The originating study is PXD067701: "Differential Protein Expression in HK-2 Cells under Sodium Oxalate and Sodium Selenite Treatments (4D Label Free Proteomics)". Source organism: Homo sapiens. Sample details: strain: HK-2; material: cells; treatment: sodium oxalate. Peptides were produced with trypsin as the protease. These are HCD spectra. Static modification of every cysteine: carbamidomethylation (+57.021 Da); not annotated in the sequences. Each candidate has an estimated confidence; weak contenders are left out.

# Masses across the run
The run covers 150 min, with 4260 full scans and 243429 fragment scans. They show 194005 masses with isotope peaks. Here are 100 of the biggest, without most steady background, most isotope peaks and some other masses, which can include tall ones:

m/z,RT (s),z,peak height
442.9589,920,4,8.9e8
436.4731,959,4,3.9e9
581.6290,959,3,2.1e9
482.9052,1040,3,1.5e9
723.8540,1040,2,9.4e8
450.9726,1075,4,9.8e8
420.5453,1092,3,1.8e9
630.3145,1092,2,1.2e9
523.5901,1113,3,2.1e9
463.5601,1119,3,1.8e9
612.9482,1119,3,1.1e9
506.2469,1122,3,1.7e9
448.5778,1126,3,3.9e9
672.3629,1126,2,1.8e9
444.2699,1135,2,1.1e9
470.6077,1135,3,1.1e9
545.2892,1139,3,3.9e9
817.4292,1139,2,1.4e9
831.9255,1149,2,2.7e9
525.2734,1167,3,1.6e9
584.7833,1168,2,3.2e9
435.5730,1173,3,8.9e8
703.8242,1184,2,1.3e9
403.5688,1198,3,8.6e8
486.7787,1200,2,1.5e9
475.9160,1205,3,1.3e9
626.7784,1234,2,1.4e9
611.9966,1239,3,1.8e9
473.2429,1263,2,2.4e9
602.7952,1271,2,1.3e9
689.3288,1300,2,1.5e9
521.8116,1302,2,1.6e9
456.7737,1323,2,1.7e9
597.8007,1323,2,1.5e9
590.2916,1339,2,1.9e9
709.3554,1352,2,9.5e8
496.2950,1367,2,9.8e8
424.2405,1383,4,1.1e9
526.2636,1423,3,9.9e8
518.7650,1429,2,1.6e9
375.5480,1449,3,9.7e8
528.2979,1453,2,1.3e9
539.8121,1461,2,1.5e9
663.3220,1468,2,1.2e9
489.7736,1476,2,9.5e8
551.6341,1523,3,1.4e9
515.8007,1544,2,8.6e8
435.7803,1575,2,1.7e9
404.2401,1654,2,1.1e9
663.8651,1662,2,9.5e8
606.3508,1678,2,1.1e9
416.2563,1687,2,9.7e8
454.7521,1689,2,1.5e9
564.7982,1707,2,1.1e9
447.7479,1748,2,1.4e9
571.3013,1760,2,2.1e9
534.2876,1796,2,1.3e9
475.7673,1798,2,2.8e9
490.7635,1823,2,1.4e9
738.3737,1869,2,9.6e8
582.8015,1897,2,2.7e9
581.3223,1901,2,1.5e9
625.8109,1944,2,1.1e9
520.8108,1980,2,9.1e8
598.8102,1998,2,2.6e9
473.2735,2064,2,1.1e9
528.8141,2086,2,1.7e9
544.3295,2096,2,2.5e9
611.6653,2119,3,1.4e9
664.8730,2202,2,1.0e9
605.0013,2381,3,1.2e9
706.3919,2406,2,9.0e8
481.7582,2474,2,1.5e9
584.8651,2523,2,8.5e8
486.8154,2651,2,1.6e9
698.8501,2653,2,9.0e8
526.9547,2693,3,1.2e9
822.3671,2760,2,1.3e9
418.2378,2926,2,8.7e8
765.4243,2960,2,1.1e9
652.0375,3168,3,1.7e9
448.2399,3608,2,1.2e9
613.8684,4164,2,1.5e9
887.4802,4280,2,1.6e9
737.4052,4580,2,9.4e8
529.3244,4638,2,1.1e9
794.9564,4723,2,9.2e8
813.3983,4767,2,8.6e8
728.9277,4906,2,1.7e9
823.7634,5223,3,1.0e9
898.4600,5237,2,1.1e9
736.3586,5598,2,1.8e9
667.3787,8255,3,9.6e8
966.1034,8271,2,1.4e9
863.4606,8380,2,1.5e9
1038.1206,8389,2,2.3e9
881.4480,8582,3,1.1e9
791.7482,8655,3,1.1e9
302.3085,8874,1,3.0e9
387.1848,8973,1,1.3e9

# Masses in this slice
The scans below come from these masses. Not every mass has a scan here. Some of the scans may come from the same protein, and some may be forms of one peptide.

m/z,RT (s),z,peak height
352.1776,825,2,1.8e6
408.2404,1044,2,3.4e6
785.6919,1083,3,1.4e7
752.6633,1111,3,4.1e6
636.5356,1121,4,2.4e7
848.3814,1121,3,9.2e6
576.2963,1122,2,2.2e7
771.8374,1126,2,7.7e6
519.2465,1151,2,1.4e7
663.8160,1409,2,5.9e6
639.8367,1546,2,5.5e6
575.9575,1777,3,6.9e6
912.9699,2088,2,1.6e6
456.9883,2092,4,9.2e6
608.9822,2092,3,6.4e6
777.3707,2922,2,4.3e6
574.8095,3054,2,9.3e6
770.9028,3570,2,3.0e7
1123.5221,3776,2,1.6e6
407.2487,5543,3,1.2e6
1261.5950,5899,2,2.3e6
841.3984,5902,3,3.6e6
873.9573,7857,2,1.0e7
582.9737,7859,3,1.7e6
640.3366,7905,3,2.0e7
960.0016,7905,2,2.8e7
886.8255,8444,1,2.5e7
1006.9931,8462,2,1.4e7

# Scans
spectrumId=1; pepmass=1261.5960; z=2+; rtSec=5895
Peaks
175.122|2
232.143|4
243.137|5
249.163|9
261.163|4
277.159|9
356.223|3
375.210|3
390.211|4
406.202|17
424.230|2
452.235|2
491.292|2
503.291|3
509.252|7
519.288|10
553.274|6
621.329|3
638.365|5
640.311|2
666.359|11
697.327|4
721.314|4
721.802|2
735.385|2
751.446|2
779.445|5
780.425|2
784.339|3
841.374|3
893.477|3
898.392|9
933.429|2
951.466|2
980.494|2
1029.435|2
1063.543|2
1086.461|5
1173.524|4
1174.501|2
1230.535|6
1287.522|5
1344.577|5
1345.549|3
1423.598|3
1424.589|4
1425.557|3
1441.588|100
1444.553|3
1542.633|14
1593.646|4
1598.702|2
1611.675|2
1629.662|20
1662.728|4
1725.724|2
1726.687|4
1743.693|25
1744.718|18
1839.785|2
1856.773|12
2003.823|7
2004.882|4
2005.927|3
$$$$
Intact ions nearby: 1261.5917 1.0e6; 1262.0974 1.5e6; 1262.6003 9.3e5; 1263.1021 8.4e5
Best candidate: YIELFLNSTPGGGSGMGGSGMGGYGR
Certainty: secure
Peak assignments: 175.12 y1, 232.14 y2, 243.14 internal-IE, 249.16 a2, 261.16 internal-LF, 277.16 b2, 356.22 internal-IEL, 375.21 internal-FLN, 406.20 b3, 452.24 y4, 491.29 a4, 503.29 internal-IELF, 509.25 y5, 519.29 b4, 638.37 a5, 666.36 b5, 697.33 y7, 721.31 y17²⁺, 751.45 a6, 779.45 b6, 784.34 y8, 841.37 y9, 893.48 b7, 898.39 y10, 980.49 b8, 1029.44 y11, 1063.54 b9-H2O, 1086.46 y12, 1230.54 y14, 1287.52 y15, 1344.58 y16, 1423.60 y17-H2O, 1424.59 y17-NH3, 1441.59 y17, 1542.63 y18, 1611.68 y19-H2O, 1629.66 y19, 1725.72 y20-H2O, 1726.69 y20-NH3, 1743.69 y20, 1839.79 y21-NH3, 1856.77 y21

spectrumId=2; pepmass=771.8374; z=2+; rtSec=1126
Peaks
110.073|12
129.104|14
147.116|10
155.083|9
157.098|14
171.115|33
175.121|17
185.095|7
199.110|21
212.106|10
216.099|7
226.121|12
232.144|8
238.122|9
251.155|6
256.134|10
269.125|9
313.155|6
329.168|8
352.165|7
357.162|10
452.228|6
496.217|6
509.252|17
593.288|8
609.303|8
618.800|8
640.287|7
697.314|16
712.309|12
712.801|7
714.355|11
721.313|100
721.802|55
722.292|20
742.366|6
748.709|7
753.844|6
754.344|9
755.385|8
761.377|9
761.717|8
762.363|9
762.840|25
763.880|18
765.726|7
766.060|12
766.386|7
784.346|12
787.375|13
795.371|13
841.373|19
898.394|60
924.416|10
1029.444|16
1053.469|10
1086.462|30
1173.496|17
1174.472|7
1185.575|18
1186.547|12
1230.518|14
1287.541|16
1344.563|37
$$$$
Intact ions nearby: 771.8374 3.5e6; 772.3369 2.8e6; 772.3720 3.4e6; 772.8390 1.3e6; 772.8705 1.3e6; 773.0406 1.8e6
Against scan 1, the neutral mass is about 979.52 Da lighter. Recurring here: that scan's y9, y10, y11, y12, y14, y15, y16 and y17²⁺.
Best candidate: TPGGGSGMGGSGMGGYGR
Certainty: secure
Peak assignments: 155.08 internal-PG, 171.12 a2, 175.12 y1, 199.11 b2, 212.11 internal-PGG, 232.14 y2, 238.12 b3-H2O, 256.13 b3, 313.16 b4, 352.17 b5-H2O, 452.23 y4, 496.22 b7-H2O, 509.25 y5, 640.29 y6, 697.31 y7, 712.31 y17-H2O²⁺, 712.80 y17-NH3²⁺, 721.31 y17²⁺, 762.84 parent-H2O²⁺, 784.35 y8, 841.37 y9, 898.39 y10, 1029.44 y11, 1086.46 y12, 1173.50 y13, 1230.52 y14, 1287.54 y15, 1344.56 y16

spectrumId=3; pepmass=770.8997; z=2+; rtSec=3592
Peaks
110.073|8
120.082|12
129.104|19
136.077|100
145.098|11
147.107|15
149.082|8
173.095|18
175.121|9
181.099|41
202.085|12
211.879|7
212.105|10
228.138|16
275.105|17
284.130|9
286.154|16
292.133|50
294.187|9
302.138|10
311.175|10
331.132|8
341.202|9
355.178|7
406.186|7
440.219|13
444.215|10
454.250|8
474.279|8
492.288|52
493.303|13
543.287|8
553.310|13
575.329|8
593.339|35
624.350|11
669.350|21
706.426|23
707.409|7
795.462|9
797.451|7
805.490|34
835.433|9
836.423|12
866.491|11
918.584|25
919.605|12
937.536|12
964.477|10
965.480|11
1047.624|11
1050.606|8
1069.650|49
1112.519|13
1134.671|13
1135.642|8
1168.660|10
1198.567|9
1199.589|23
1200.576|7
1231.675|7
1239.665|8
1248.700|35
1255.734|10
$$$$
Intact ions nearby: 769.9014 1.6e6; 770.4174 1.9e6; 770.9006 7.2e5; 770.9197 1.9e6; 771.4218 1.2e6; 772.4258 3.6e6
Best candidate: TAEAEELKPFFMK
Certainty: uncertain
Peak assignments: 120.08 Imm-F, 129.10 y1-H2O, 145.10 a2, 173.10 b2, 284.13 b3-H2O, 302.14 b3, 669.35 y5, 797.45 y6, 1239.67 y10

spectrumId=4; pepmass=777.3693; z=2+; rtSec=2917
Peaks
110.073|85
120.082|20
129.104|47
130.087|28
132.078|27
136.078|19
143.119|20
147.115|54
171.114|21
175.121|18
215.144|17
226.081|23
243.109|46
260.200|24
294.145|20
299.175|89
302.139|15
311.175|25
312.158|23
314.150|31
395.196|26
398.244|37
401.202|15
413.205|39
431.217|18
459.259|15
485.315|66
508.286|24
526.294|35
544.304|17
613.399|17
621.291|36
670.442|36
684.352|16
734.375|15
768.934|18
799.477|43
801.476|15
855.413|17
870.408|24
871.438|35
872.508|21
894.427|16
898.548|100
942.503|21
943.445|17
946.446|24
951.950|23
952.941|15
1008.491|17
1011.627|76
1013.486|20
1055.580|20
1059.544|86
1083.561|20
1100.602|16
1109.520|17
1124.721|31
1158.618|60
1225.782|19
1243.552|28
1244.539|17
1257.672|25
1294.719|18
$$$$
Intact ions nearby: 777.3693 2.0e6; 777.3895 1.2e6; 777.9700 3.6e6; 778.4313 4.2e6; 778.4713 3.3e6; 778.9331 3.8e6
Best candidate: unidentified

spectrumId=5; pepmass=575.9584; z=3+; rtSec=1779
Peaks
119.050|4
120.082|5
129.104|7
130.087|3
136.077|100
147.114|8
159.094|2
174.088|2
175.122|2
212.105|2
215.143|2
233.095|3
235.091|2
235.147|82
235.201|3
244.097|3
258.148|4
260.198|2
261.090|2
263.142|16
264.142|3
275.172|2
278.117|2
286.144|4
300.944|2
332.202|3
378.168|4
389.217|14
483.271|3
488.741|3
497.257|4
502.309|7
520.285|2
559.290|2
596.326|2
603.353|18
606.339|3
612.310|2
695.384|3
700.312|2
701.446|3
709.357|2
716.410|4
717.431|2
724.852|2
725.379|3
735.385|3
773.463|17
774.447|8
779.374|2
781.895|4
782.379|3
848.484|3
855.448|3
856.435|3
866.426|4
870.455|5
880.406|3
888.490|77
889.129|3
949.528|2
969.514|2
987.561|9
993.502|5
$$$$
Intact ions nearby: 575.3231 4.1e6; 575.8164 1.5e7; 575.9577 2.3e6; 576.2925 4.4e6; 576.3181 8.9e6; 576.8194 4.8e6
Best candidate: YNENLVHMIEHAQK
Certainty: probable
Peak assignments: 129.10 y1-H2O, 130.09 y1-NH3, 136.08 Imm-Y, 147.11 y1, 258.15 y2-NH3, 261.09 b2-NH3, 275.17 y2, 278.12 b2, 483.27 y4, 488.74 y8-NH3²⁺, 497.26 y8²⁺, 612.31 y5, 781.90 y13²⁺, 856.44 y7, 993.50 y8

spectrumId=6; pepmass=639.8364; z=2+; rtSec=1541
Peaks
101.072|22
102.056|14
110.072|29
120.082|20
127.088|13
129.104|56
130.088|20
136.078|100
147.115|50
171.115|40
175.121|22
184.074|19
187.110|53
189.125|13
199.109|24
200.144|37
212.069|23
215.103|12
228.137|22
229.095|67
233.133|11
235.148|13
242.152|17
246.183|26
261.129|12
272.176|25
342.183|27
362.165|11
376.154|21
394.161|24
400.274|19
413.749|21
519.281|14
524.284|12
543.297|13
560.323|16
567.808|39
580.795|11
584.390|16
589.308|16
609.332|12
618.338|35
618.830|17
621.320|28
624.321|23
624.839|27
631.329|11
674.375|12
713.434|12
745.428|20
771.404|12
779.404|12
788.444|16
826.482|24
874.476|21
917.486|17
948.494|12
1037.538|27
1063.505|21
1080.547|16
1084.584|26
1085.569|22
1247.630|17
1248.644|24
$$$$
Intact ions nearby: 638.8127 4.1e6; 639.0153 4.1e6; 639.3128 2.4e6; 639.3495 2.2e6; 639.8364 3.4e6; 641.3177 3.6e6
Best candidate: no confident match

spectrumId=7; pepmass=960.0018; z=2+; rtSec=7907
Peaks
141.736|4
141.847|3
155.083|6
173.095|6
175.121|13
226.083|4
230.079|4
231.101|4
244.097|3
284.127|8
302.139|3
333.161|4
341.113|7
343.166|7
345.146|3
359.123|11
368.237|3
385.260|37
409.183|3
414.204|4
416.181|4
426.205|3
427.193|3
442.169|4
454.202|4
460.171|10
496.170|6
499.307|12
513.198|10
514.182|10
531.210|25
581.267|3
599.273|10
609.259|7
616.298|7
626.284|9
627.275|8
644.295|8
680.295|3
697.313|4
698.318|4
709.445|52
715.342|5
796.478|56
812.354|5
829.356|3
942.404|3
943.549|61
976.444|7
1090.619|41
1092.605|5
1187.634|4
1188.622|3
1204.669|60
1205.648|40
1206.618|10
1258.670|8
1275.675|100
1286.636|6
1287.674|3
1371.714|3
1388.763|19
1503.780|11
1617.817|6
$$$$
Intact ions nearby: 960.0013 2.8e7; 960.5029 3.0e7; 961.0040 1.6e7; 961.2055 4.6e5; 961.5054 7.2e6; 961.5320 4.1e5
Best candidate: ATENDIANFFSPLNPIR
Certainty: secure
Peak assignments: 155.08 b2-H2O, 173.10 b2, 175.12 y1, 226.08 internal-EN-H2O, 230.08 internal-ND, 231.10 internal-TE, 244.10 internal-EN, 284.13 b3-H2O, 302.14 b3, 333.16 internal-ANF, 341.11 internal-END-H2O, 343.17 internal-NDI, 345.15 internal-TEN, 359.12 internal-END, 368.24 y3-NH3, 385.26 y3, 414.20 internal-NDIA, 416.18 b4, 460.17 internal-TEND, 499.31 y4, 513.20 b5-H2O, 514.18 b5-NH3, 531.21 b5, 616.30 a6, 626.28 b6-H2O, 627.28 b6-NH3, 644.30 b6, 697.31 b7-H2O, 698.32 b7-NH3, 709.45 y6, 715.34 b7, 796.48 y7, 812.35 b8-NH3, 943.55 y8, 976.44 b9, 1090.62 y9, 1187.63 y10-NH3, 1204.67 y10, 1258.67 y11-NH3, 1275.68 y11, 1388.76 y12, 1503.78 y13

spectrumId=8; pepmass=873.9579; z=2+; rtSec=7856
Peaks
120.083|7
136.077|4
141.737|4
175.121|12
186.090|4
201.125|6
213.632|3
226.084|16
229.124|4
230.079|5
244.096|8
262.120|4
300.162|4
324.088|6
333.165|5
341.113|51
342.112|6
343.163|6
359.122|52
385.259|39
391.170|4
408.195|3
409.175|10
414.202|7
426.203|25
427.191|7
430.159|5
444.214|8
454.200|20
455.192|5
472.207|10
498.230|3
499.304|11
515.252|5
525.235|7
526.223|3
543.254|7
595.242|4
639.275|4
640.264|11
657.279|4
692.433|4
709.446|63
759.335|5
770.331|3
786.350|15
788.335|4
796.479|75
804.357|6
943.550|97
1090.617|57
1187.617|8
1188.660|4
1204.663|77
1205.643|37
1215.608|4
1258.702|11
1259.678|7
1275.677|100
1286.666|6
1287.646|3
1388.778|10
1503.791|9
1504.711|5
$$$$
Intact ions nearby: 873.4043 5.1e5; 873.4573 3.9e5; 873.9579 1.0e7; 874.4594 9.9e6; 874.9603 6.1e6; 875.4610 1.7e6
Relative to scan 7, the neutral mass is about 172.09 Da lighter. The peaks in common include scan 7's y6, y7, y8, y9, y10, y11, y12 and y13. Moved by the same mass: that scan's b4 to 244.10 (b2 here), b5 to 359.12 (b3 here), b6 to 472.21 (b4 here), b7 to 543.25 (b5 here), b9 to 804.36 (b7 here).
Best candidate: ENDIANFFSPLNPIR
Certainty: secure
Peak assignments: 120.08 Imm-F, 175.12 y1, 186.09 internal-AN, 226.08 b2-H2O, 230.08 internal-ND, 244.10 b2, 262.12 internal-NF, 341.11 b3-H2O, 343.16 internal-NDI, 359.12 b3, 385.26 y3, 414.20 internal-NDIA, 444.21 a4, 454.20 b4-H2O, 472.21 b4, 499.30 y4, 515.25 a5, 525.24 b5-H2O, 526.22 b5-NH3, 543.25 b5, 639.28 b6-H2O, 640.26 b6-NH3, 657.28 b6, 709.45 y6, 786.35 b7-H2O, 796.48 y7, 804.36 b7, 943.55 y8, 1090.62 y9, 1187.62 y10-NH3, 1204.66 y10, 1275.68 y11, 1388.78 y12, 1503.79 y13

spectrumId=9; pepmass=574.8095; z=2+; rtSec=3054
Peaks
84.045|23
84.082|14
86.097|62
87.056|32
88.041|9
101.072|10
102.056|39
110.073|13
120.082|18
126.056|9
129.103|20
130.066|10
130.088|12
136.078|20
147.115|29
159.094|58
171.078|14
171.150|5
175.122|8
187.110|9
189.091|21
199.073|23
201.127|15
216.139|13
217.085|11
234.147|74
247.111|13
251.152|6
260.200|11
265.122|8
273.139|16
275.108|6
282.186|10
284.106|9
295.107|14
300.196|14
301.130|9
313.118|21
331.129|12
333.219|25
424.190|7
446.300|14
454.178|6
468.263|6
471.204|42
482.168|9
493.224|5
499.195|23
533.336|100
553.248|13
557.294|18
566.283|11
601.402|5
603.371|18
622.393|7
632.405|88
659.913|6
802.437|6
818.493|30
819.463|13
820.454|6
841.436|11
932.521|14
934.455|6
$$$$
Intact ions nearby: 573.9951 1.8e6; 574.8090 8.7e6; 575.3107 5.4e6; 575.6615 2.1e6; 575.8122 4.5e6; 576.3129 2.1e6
Best candidate: ESNWVSLVSK
Certainty: secure
Peak assignments: 84.05 Imm-E-H2O, 84.08 Imm-K-NH3, 86.10 Imm-L/I, 87.06 Imm-N, 102.06 a1, 129.10 y1-H2O, 130.09 y1-NH3, 147.12 y1, 159.09 Imm-W, 187.11 internal-VS, 189.09 a2, 199.07 b2-H2O, 201.13 internal-SL, 216.14 y2-H2O, 217.09 b2, 234.15 y2, 282.19 internal-VSL-H2O, 300.20 internal-VSL, 313.12 b3-H2O, 331.13 b3, 333.22 y3, 446.30 y4, 499.20 b4-H2O, 533.34 y5, 632.41 y6, 818.49 y7, 932.52 y8

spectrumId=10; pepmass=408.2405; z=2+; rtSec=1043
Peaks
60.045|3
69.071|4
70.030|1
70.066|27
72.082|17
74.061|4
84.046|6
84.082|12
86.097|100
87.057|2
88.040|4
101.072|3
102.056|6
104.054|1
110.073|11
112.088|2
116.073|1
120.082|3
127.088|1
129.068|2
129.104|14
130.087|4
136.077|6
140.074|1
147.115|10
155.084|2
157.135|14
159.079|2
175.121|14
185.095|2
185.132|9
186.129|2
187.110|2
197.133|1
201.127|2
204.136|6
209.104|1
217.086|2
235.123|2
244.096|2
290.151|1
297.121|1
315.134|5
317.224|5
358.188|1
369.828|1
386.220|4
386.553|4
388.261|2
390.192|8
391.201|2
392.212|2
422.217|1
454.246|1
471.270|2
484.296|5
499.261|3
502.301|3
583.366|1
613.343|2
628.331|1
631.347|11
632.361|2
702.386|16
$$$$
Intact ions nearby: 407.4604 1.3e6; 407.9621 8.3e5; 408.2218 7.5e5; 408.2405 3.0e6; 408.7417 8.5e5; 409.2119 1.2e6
Best candidate: IAENALGK
Certainty: secure
Peak assignments: 84.05 Imm-E-H2O, 84.08 Imm-K-NH3, 86.10 Imm-L/I, 87.06 Imm-N, 102.06 Imm-E, 129.10 y1-H2O, 130.09 y1-NH3, 147.12 y1, 157.14 a2, 185.13 b2, 187.11 y2-NH3, 204.14 y2, 244.10 internal-EN, 297.12 internal-AEN-H2O, 315.13 internal-AEN, 317.22 y3, 388.26 y4, 499.26 b5, 502.30 y5, 613.34 y6-H2O, 631.35 y6, 702.39 y7

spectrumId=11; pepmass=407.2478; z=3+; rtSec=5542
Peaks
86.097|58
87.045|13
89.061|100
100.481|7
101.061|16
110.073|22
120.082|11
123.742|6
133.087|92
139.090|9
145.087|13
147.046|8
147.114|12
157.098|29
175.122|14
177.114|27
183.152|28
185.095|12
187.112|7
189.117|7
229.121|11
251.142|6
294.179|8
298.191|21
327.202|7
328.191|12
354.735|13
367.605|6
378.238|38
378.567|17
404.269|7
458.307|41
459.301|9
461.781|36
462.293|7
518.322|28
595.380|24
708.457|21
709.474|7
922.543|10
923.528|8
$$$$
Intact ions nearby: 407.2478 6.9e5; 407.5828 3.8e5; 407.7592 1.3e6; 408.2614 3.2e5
Best candidate: SPIDVLHGLIR
Certainty: secure
Peak assignments: 86.10 Imm-L/I, 110.07 Imm-H, 157.10 a2, 175.12 y1, 185.10 b2, 298.19 y5²⁺, 328.19 internal-IDV, 354.74 y6²⁺, 378.24 y10³⁺, 404.27 y7²⁺, 458.31 y4, 461.78 y8²⁺, 518.32 y9²⁺, 595.38 y5, 708.46 y6, 922.54 y8

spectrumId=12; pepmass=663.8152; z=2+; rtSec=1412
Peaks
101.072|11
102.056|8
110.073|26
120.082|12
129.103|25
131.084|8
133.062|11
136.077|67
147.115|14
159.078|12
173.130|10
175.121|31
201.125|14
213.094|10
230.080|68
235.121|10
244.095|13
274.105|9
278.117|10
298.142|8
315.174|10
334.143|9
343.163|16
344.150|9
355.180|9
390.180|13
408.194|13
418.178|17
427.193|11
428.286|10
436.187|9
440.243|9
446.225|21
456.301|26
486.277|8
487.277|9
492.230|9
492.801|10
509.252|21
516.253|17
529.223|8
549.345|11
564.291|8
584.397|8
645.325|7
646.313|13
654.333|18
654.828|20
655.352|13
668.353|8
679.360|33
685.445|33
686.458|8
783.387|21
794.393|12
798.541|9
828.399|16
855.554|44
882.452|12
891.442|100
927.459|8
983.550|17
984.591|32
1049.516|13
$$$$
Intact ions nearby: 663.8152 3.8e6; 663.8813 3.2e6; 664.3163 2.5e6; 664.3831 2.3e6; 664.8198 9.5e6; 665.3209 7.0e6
Best candidate: GGYGTPDGLGGYGR
Certainty: probable
Peak assignments: 136.08 Imm-Y, 175.12 y1, 278.12 b3, 343.16 internal-DGLG, 408.19 a5, 418.18 b5-H2O, 436.19 b5, 446.23 y9²⁺, 492.23 y5-NH3, 509.25 y5, 516.25 y11-H2O²⁺, 679.36 y7, 794.39 y8, 891.44 y9, 1049.52 y11

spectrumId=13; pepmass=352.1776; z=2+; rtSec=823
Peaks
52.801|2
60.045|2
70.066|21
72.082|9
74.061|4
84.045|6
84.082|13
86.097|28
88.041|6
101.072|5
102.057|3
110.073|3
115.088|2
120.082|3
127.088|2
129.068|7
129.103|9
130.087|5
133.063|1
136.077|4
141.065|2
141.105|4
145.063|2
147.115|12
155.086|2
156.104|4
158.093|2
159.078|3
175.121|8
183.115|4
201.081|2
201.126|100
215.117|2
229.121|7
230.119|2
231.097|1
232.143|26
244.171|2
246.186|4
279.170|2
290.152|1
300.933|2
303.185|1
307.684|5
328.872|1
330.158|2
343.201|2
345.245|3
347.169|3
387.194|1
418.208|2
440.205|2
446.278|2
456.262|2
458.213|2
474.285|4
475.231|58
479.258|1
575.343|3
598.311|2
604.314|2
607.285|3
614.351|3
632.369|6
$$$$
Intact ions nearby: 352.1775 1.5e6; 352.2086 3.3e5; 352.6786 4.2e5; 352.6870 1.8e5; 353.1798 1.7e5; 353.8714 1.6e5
Best candidate: DIGADGR
Certainty: secure
Peak assignments: 86.10 Imm-L/I, 88.04 a1, 101.07 internal-GA-CO, 129.07 internal-GA, 158.09 y1-NH3, 175.12 y1, 201.13 a2, 215.12 y2-NH3, 229.12 b2, 232.14 y2, 347.17 y3, 418.21 y4, 475.23 y5

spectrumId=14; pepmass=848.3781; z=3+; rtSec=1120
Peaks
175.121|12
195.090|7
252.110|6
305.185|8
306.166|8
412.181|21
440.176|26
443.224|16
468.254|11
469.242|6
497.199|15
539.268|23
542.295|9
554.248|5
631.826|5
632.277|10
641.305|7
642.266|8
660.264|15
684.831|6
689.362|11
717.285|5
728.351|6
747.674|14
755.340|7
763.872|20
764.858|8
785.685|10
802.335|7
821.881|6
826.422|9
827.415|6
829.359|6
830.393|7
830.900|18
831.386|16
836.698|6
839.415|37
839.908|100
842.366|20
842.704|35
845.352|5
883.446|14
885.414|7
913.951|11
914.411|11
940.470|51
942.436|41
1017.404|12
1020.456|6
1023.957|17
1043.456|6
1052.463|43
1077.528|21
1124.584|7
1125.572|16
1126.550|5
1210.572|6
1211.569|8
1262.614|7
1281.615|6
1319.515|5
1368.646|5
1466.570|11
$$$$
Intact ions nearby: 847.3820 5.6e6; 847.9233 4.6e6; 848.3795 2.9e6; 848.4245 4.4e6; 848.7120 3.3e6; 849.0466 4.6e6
Best candidate: GMGGHGYGGAGDASSGFHGGHFVHMR
Certainty: secure
Peak assignments: 175.12 y1, 195.09 internal-GH, 252.11 internal-GGH, 306.17 y2, 412.18 a5, 440.18 b5, 443.22 y3, 497.20 b6, 539.27 y9²⁺, 542.30 y4, 641.31 y11²⁺, 660.26 b7, 684.83 y12²⁺, 689.36 y5, 717.29 b8, 728.35 y13²⁺, 763.87 y14²⁺, 785.69 y24³⁺, 802.34 b18²⁺, 826.42 y6, 842.37 parent-H2O³⁺, 842.70 parent-NH3³⁺, 845.35 b10, 883.45 y7, 885.41 y17²⁺, 940.47 y8, 942.44 y19²⁺, 1017.40 b12, 1023.96 y20²⁺, 1043.46 y21-H2O²⁺, 1052.46 y21²⁺, 1077.53 y9, 1281.62 y11, 1319.52 b16, 1368.65 y12

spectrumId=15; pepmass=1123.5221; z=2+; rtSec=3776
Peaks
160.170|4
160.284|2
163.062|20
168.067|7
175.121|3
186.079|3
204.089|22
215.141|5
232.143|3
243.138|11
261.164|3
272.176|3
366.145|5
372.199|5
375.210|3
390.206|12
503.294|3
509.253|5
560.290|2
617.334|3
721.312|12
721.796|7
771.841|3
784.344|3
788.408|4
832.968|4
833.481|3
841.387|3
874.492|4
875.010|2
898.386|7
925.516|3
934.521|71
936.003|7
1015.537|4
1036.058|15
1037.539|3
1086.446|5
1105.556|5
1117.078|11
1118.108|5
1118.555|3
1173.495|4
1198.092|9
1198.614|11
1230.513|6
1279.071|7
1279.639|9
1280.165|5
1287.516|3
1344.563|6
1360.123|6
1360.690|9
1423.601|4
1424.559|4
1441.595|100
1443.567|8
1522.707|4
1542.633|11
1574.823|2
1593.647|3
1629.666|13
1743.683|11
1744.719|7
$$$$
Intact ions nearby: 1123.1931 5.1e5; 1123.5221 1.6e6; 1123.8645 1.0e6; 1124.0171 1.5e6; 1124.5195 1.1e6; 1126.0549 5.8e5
Relative to scan 1, the neutral mass is about 276.15 Da lighter. Shared peaks include scan 1's y14, y15, y16, y17, y17²⁺, y18, y19 and y20. Moved by the same mass: scan 1's b4 to 243.14 (b2 here), b5 to 390.21 (b3 here), b6 to 503.29 (b4 here), b7 to 617.33 (b5 here).
Best candidate: ELFLNSTPGGGSGMGGSGMGGYGR
Certainty: secure
Peak assignments: 175.12 y1, 215.14 a2, 232.14 y2, 243.14 b2, 261.16 internal-LF, 372.20 b3-H2O, 390.21 b3, 503.29 b4, 509.25 y5, 617.33 b5, 721.31 y17²⁺, 771.84 y18²⁺, 784.34 y8, 841.39 y9, 898.39 y10, 1086.45 y12, 1173.50 y13, 1230.51 y14, 1287.52 y15, 1344.56 y16, 1423.60 y17-H2O, 1424.56 y17-NH3, 1441.60 y17, 1542.63 y18, 1629.67 y19, 1743.68 y20

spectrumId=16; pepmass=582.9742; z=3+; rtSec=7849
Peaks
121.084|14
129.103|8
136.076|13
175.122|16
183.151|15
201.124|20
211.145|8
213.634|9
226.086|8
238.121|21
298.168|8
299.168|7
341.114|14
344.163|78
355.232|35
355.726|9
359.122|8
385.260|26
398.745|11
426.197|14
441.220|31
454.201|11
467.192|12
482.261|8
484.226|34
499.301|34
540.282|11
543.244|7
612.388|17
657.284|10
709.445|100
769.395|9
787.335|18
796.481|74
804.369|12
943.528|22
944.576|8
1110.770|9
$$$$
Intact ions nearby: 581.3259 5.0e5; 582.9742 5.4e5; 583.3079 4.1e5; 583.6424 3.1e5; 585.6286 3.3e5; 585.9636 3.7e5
The same neutral mass as scan 8, at another charge and at about the same time. Recurring here: that scan's b5, b6, b7, y1, y3, y4, y6 and y7.
Best candidate: ENDIANFFSPLNPIR
Certainty: secure
Peak assignments: 175.12 y1, 183.15 internal-PL-CO, 211.15 internal-PL, 226.09 b2-H2O, 341.11 b3-H2O, 359.12 b3, 385.26 y3, 398.75 y7²⁺, 454.20 b4-H2O, 499.30 y4, 543.24 b5, 612.39 y5, 657.28 b6, 709.45 y6, 787.34 b7-NH3, 796.48 y7, 804.37 b7, 943.53 y8

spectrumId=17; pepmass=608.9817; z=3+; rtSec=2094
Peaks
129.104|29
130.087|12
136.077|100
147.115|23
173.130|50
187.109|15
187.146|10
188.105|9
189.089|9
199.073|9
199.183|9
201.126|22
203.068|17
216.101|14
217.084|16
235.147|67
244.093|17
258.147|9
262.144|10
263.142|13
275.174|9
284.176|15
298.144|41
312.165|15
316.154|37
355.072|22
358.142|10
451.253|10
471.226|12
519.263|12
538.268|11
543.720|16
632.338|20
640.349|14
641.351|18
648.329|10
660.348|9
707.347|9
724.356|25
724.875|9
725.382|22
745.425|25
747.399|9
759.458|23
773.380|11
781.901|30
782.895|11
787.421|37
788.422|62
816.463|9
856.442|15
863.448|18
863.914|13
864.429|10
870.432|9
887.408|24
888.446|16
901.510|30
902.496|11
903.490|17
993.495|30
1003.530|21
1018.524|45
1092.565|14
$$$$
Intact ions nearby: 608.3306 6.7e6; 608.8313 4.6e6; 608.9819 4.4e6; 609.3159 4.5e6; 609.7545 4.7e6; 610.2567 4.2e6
Compared with scan 5, the neutral mass is about 99.07 Da heavier. The peaks in common include that scan's y1, y2, y7, y8 and y13²⁺.
Best candidate: VYNENLVHMIEHAQK
Certainty: secure
Peak assignments: 129.10 y1-H2O, 130.09 y1-NH3, 136.08 Imm-Y, 147.12 y1, 235.15 a2, 258.15 y2-NH3, 263.14 b2, 275.17 y2, 298.14 y5-NH3²⁺, 358.14 internal-NEN, 471.23 internal-NENL, 538.27 y9-NH3²⁺, 660.35 y11²⁺, 724.88 y12²⁺, 725.38 y6, 773.38 y13-NH3²⁺, 781.90 y13²⁺, 856.44 y7, 993.50 y8, 1092.57 y9

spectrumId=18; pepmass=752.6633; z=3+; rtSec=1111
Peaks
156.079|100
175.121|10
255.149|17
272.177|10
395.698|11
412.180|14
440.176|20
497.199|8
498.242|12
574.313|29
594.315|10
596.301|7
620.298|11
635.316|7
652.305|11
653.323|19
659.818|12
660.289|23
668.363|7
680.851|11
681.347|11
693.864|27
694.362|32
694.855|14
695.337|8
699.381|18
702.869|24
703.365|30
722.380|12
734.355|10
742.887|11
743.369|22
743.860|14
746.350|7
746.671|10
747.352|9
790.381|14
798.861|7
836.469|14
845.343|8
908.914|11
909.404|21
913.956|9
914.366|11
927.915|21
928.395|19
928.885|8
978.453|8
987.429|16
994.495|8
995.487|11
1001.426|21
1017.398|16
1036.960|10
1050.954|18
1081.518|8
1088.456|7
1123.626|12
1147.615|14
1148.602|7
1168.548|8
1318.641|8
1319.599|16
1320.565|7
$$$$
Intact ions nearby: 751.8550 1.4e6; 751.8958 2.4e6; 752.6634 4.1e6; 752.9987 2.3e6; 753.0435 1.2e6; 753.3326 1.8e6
Compared with scan 14, this peptide measures about 287.14 Da lighter. The peaks in common include that scan's b5, b6, b10 and b12. Moved by the same mass: scan 14's y3 to 156.08 (y1 here), y4 to 255.15 (y2 here), y7 to 596.30 (y5 here), y8 to 653.32 (y6 here), y9 to 790.38 (y7 here).
Best candidate: GMGGHGYGGAGDASSGFHGGHFVH
Certainty: probable
Peak assignments: 156.08 y1, 255.15 y2, 395.70 y7²⁺, 412.18 a5, 440.18 b5, 497.20 b6, 596.30 y5, 620.30 y12²⁺, 653.32 y6, 790.38 y7, 798.86 y17²⁺, 845.34 b10, 908.91 y19²⁺, 1001.43 b22²⁺, 1017.40 b12, 1050.95 b23²⁺, 1081.52 y10, 1168.55 y11

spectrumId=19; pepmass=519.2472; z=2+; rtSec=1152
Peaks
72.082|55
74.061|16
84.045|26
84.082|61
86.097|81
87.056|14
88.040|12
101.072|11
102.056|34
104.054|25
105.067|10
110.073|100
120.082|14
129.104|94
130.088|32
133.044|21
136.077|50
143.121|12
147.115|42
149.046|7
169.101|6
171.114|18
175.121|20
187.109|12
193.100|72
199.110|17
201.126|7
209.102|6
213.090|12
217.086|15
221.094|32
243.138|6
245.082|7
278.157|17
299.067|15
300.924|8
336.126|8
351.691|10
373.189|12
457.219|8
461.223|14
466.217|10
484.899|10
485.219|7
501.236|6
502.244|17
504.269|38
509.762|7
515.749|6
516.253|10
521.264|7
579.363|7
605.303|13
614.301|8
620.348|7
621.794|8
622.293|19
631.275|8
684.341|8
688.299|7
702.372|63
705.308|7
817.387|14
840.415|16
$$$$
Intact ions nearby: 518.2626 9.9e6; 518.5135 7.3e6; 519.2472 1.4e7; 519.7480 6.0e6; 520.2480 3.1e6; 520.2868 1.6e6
Best candidate: GYDPTPTMR
Certainty: secure
Peak assignments: 74.06 Imm-T, 88.04 Imm-D, 104.05 Imm-M, 136.08 Imm-Y, 175.12 y1, 193.10 a2, 221.09 b2, 336.13 b3, 351.69 y6²⁺, 504.27 y4, 605.30 y5, 631.28 b6, 684.34 y6-H2O, 702.37 y6, 817.39 y7

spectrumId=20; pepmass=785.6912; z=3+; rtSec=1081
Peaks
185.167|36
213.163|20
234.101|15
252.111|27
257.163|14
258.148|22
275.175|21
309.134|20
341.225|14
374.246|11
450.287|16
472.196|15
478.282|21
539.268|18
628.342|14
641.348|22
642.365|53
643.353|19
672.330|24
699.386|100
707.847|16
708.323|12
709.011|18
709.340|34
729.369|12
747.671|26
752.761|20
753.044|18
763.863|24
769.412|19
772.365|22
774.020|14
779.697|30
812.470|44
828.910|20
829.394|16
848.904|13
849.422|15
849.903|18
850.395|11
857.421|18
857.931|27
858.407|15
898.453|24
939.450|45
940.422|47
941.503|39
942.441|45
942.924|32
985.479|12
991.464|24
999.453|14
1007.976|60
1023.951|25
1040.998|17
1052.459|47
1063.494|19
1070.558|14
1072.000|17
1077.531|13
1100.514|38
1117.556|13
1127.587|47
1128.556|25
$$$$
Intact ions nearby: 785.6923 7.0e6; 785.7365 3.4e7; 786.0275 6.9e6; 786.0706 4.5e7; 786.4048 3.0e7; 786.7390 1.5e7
Against scan 14, the neutral mass is about 188.06 Da lighter. Shared peaks include that scan's y9, y9²⁺, y14²⁺, y19²⁺, y20²⁺ and y21²⁺. Moved by the same mass: scan 14's b5 to 252.11 (b3 here), b6 to 309.13 (b4 here), b7 to 472.20 (b5 here).
Best candidate: GGHGYGGAGDASSGFHGGHFVHMR
Certainty: uncertain
Peak assignments: 234.10 b3-H2O, 252.11 b3, 309.13 b4, 472.20 b5, 539.27 y9²⁺, 672.33 y5-NH3, 747.67 y22³⁺, 763.86 y14²⁺, 849.90 y16²⁺, 942.44 y19²⁺, 1023.95 y20²⁺, 1052.46 y21²⁺, 1077.53 y9

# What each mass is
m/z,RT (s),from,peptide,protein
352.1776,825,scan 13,DIGADGR,HNRNPH3
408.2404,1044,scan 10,IAENALGK,HNRNPH3
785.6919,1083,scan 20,GGHGYGGAGDASSGFHGGHFVHMR (uncertain),"HNRNPH3, if the peptide is right"
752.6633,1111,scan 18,GMGGHGYGGAGDASSGFHGGHFVH,HNRNPH3
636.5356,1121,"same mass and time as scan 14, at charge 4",GMGGHGYGGAGDASSGFHGGHFVHMR,HNRNPH3
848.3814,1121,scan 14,GMGGHGYGGAGDASSGFHGGHFVHMR,HNRNPH3
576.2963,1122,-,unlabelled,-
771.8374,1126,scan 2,TPGGGSGMGGSGMGGYGR,HNRNPH3
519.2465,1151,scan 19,GYDPTPTMR,VPS26A
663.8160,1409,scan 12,GGYGTPDGLGGYGR,HNRNPH3
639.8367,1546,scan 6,unlabelled,-
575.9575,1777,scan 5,YNENLVHMIEHAQK,BCAS2
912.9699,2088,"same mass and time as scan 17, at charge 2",VYNENLVHMIEHAQK,BCAS2
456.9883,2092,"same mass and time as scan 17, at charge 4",VYNENLVHMIEHAQK,BCAS2
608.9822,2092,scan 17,VYNENLVHMIEHAQK,BCAS2
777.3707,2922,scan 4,unlabelled,-
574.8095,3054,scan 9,ESNWVSLVSK,BCAS2
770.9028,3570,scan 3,TAEAEELKPFFMK (uncertain),"SOAT1, if the peptide is right"
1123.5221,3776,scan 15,ELFLNSTPGGGSGMGGSGMGGYGR,HNRNPH3
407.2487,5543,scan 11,SPIDVLHGLIR,a variant or close relative of WIZ
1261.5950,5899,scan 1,YIELFLNSTPGGGSGMGGSGMGGYGR,HNRNPH3
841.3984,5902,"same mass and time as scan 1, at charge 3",YIELFLNSTPGGGSGMGGSGMGGYGR,HNRNPH3
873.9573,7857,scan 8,ENDIANFFSPLNPIR,HNRNPH3
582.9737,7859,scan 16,ENDIANFFSPLNPIR,HNRNPH3
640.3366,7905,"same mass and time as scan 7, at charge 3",ATENDIANFFSPLNPIR,HNRNPH3
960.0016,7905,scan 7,ATENDIANFFSPLNPIR,HNRNPH3
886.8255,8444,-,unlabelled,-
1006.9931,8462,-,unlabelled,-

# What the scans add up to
- Scans 1, 2, 7, 8, 10, 12, 13, 14, 15, 16 and 18: 10 peptides of Heterogeneous nuclear ribonucleoprotein H3 (HNRNPH3, P31942). These scans cover residues 69-76, 175-200, 206-222, 226-232, 262-287 and 310-323 of its 346 residues. Scan 20 may belong here too.
- Scans 5, 9 and 17: 3 peptides of Pre-mRNA-splicing factor SPF27 (BCAS2, O75934). These scans cover residues 137-151 and 182-191 of its 225 residues.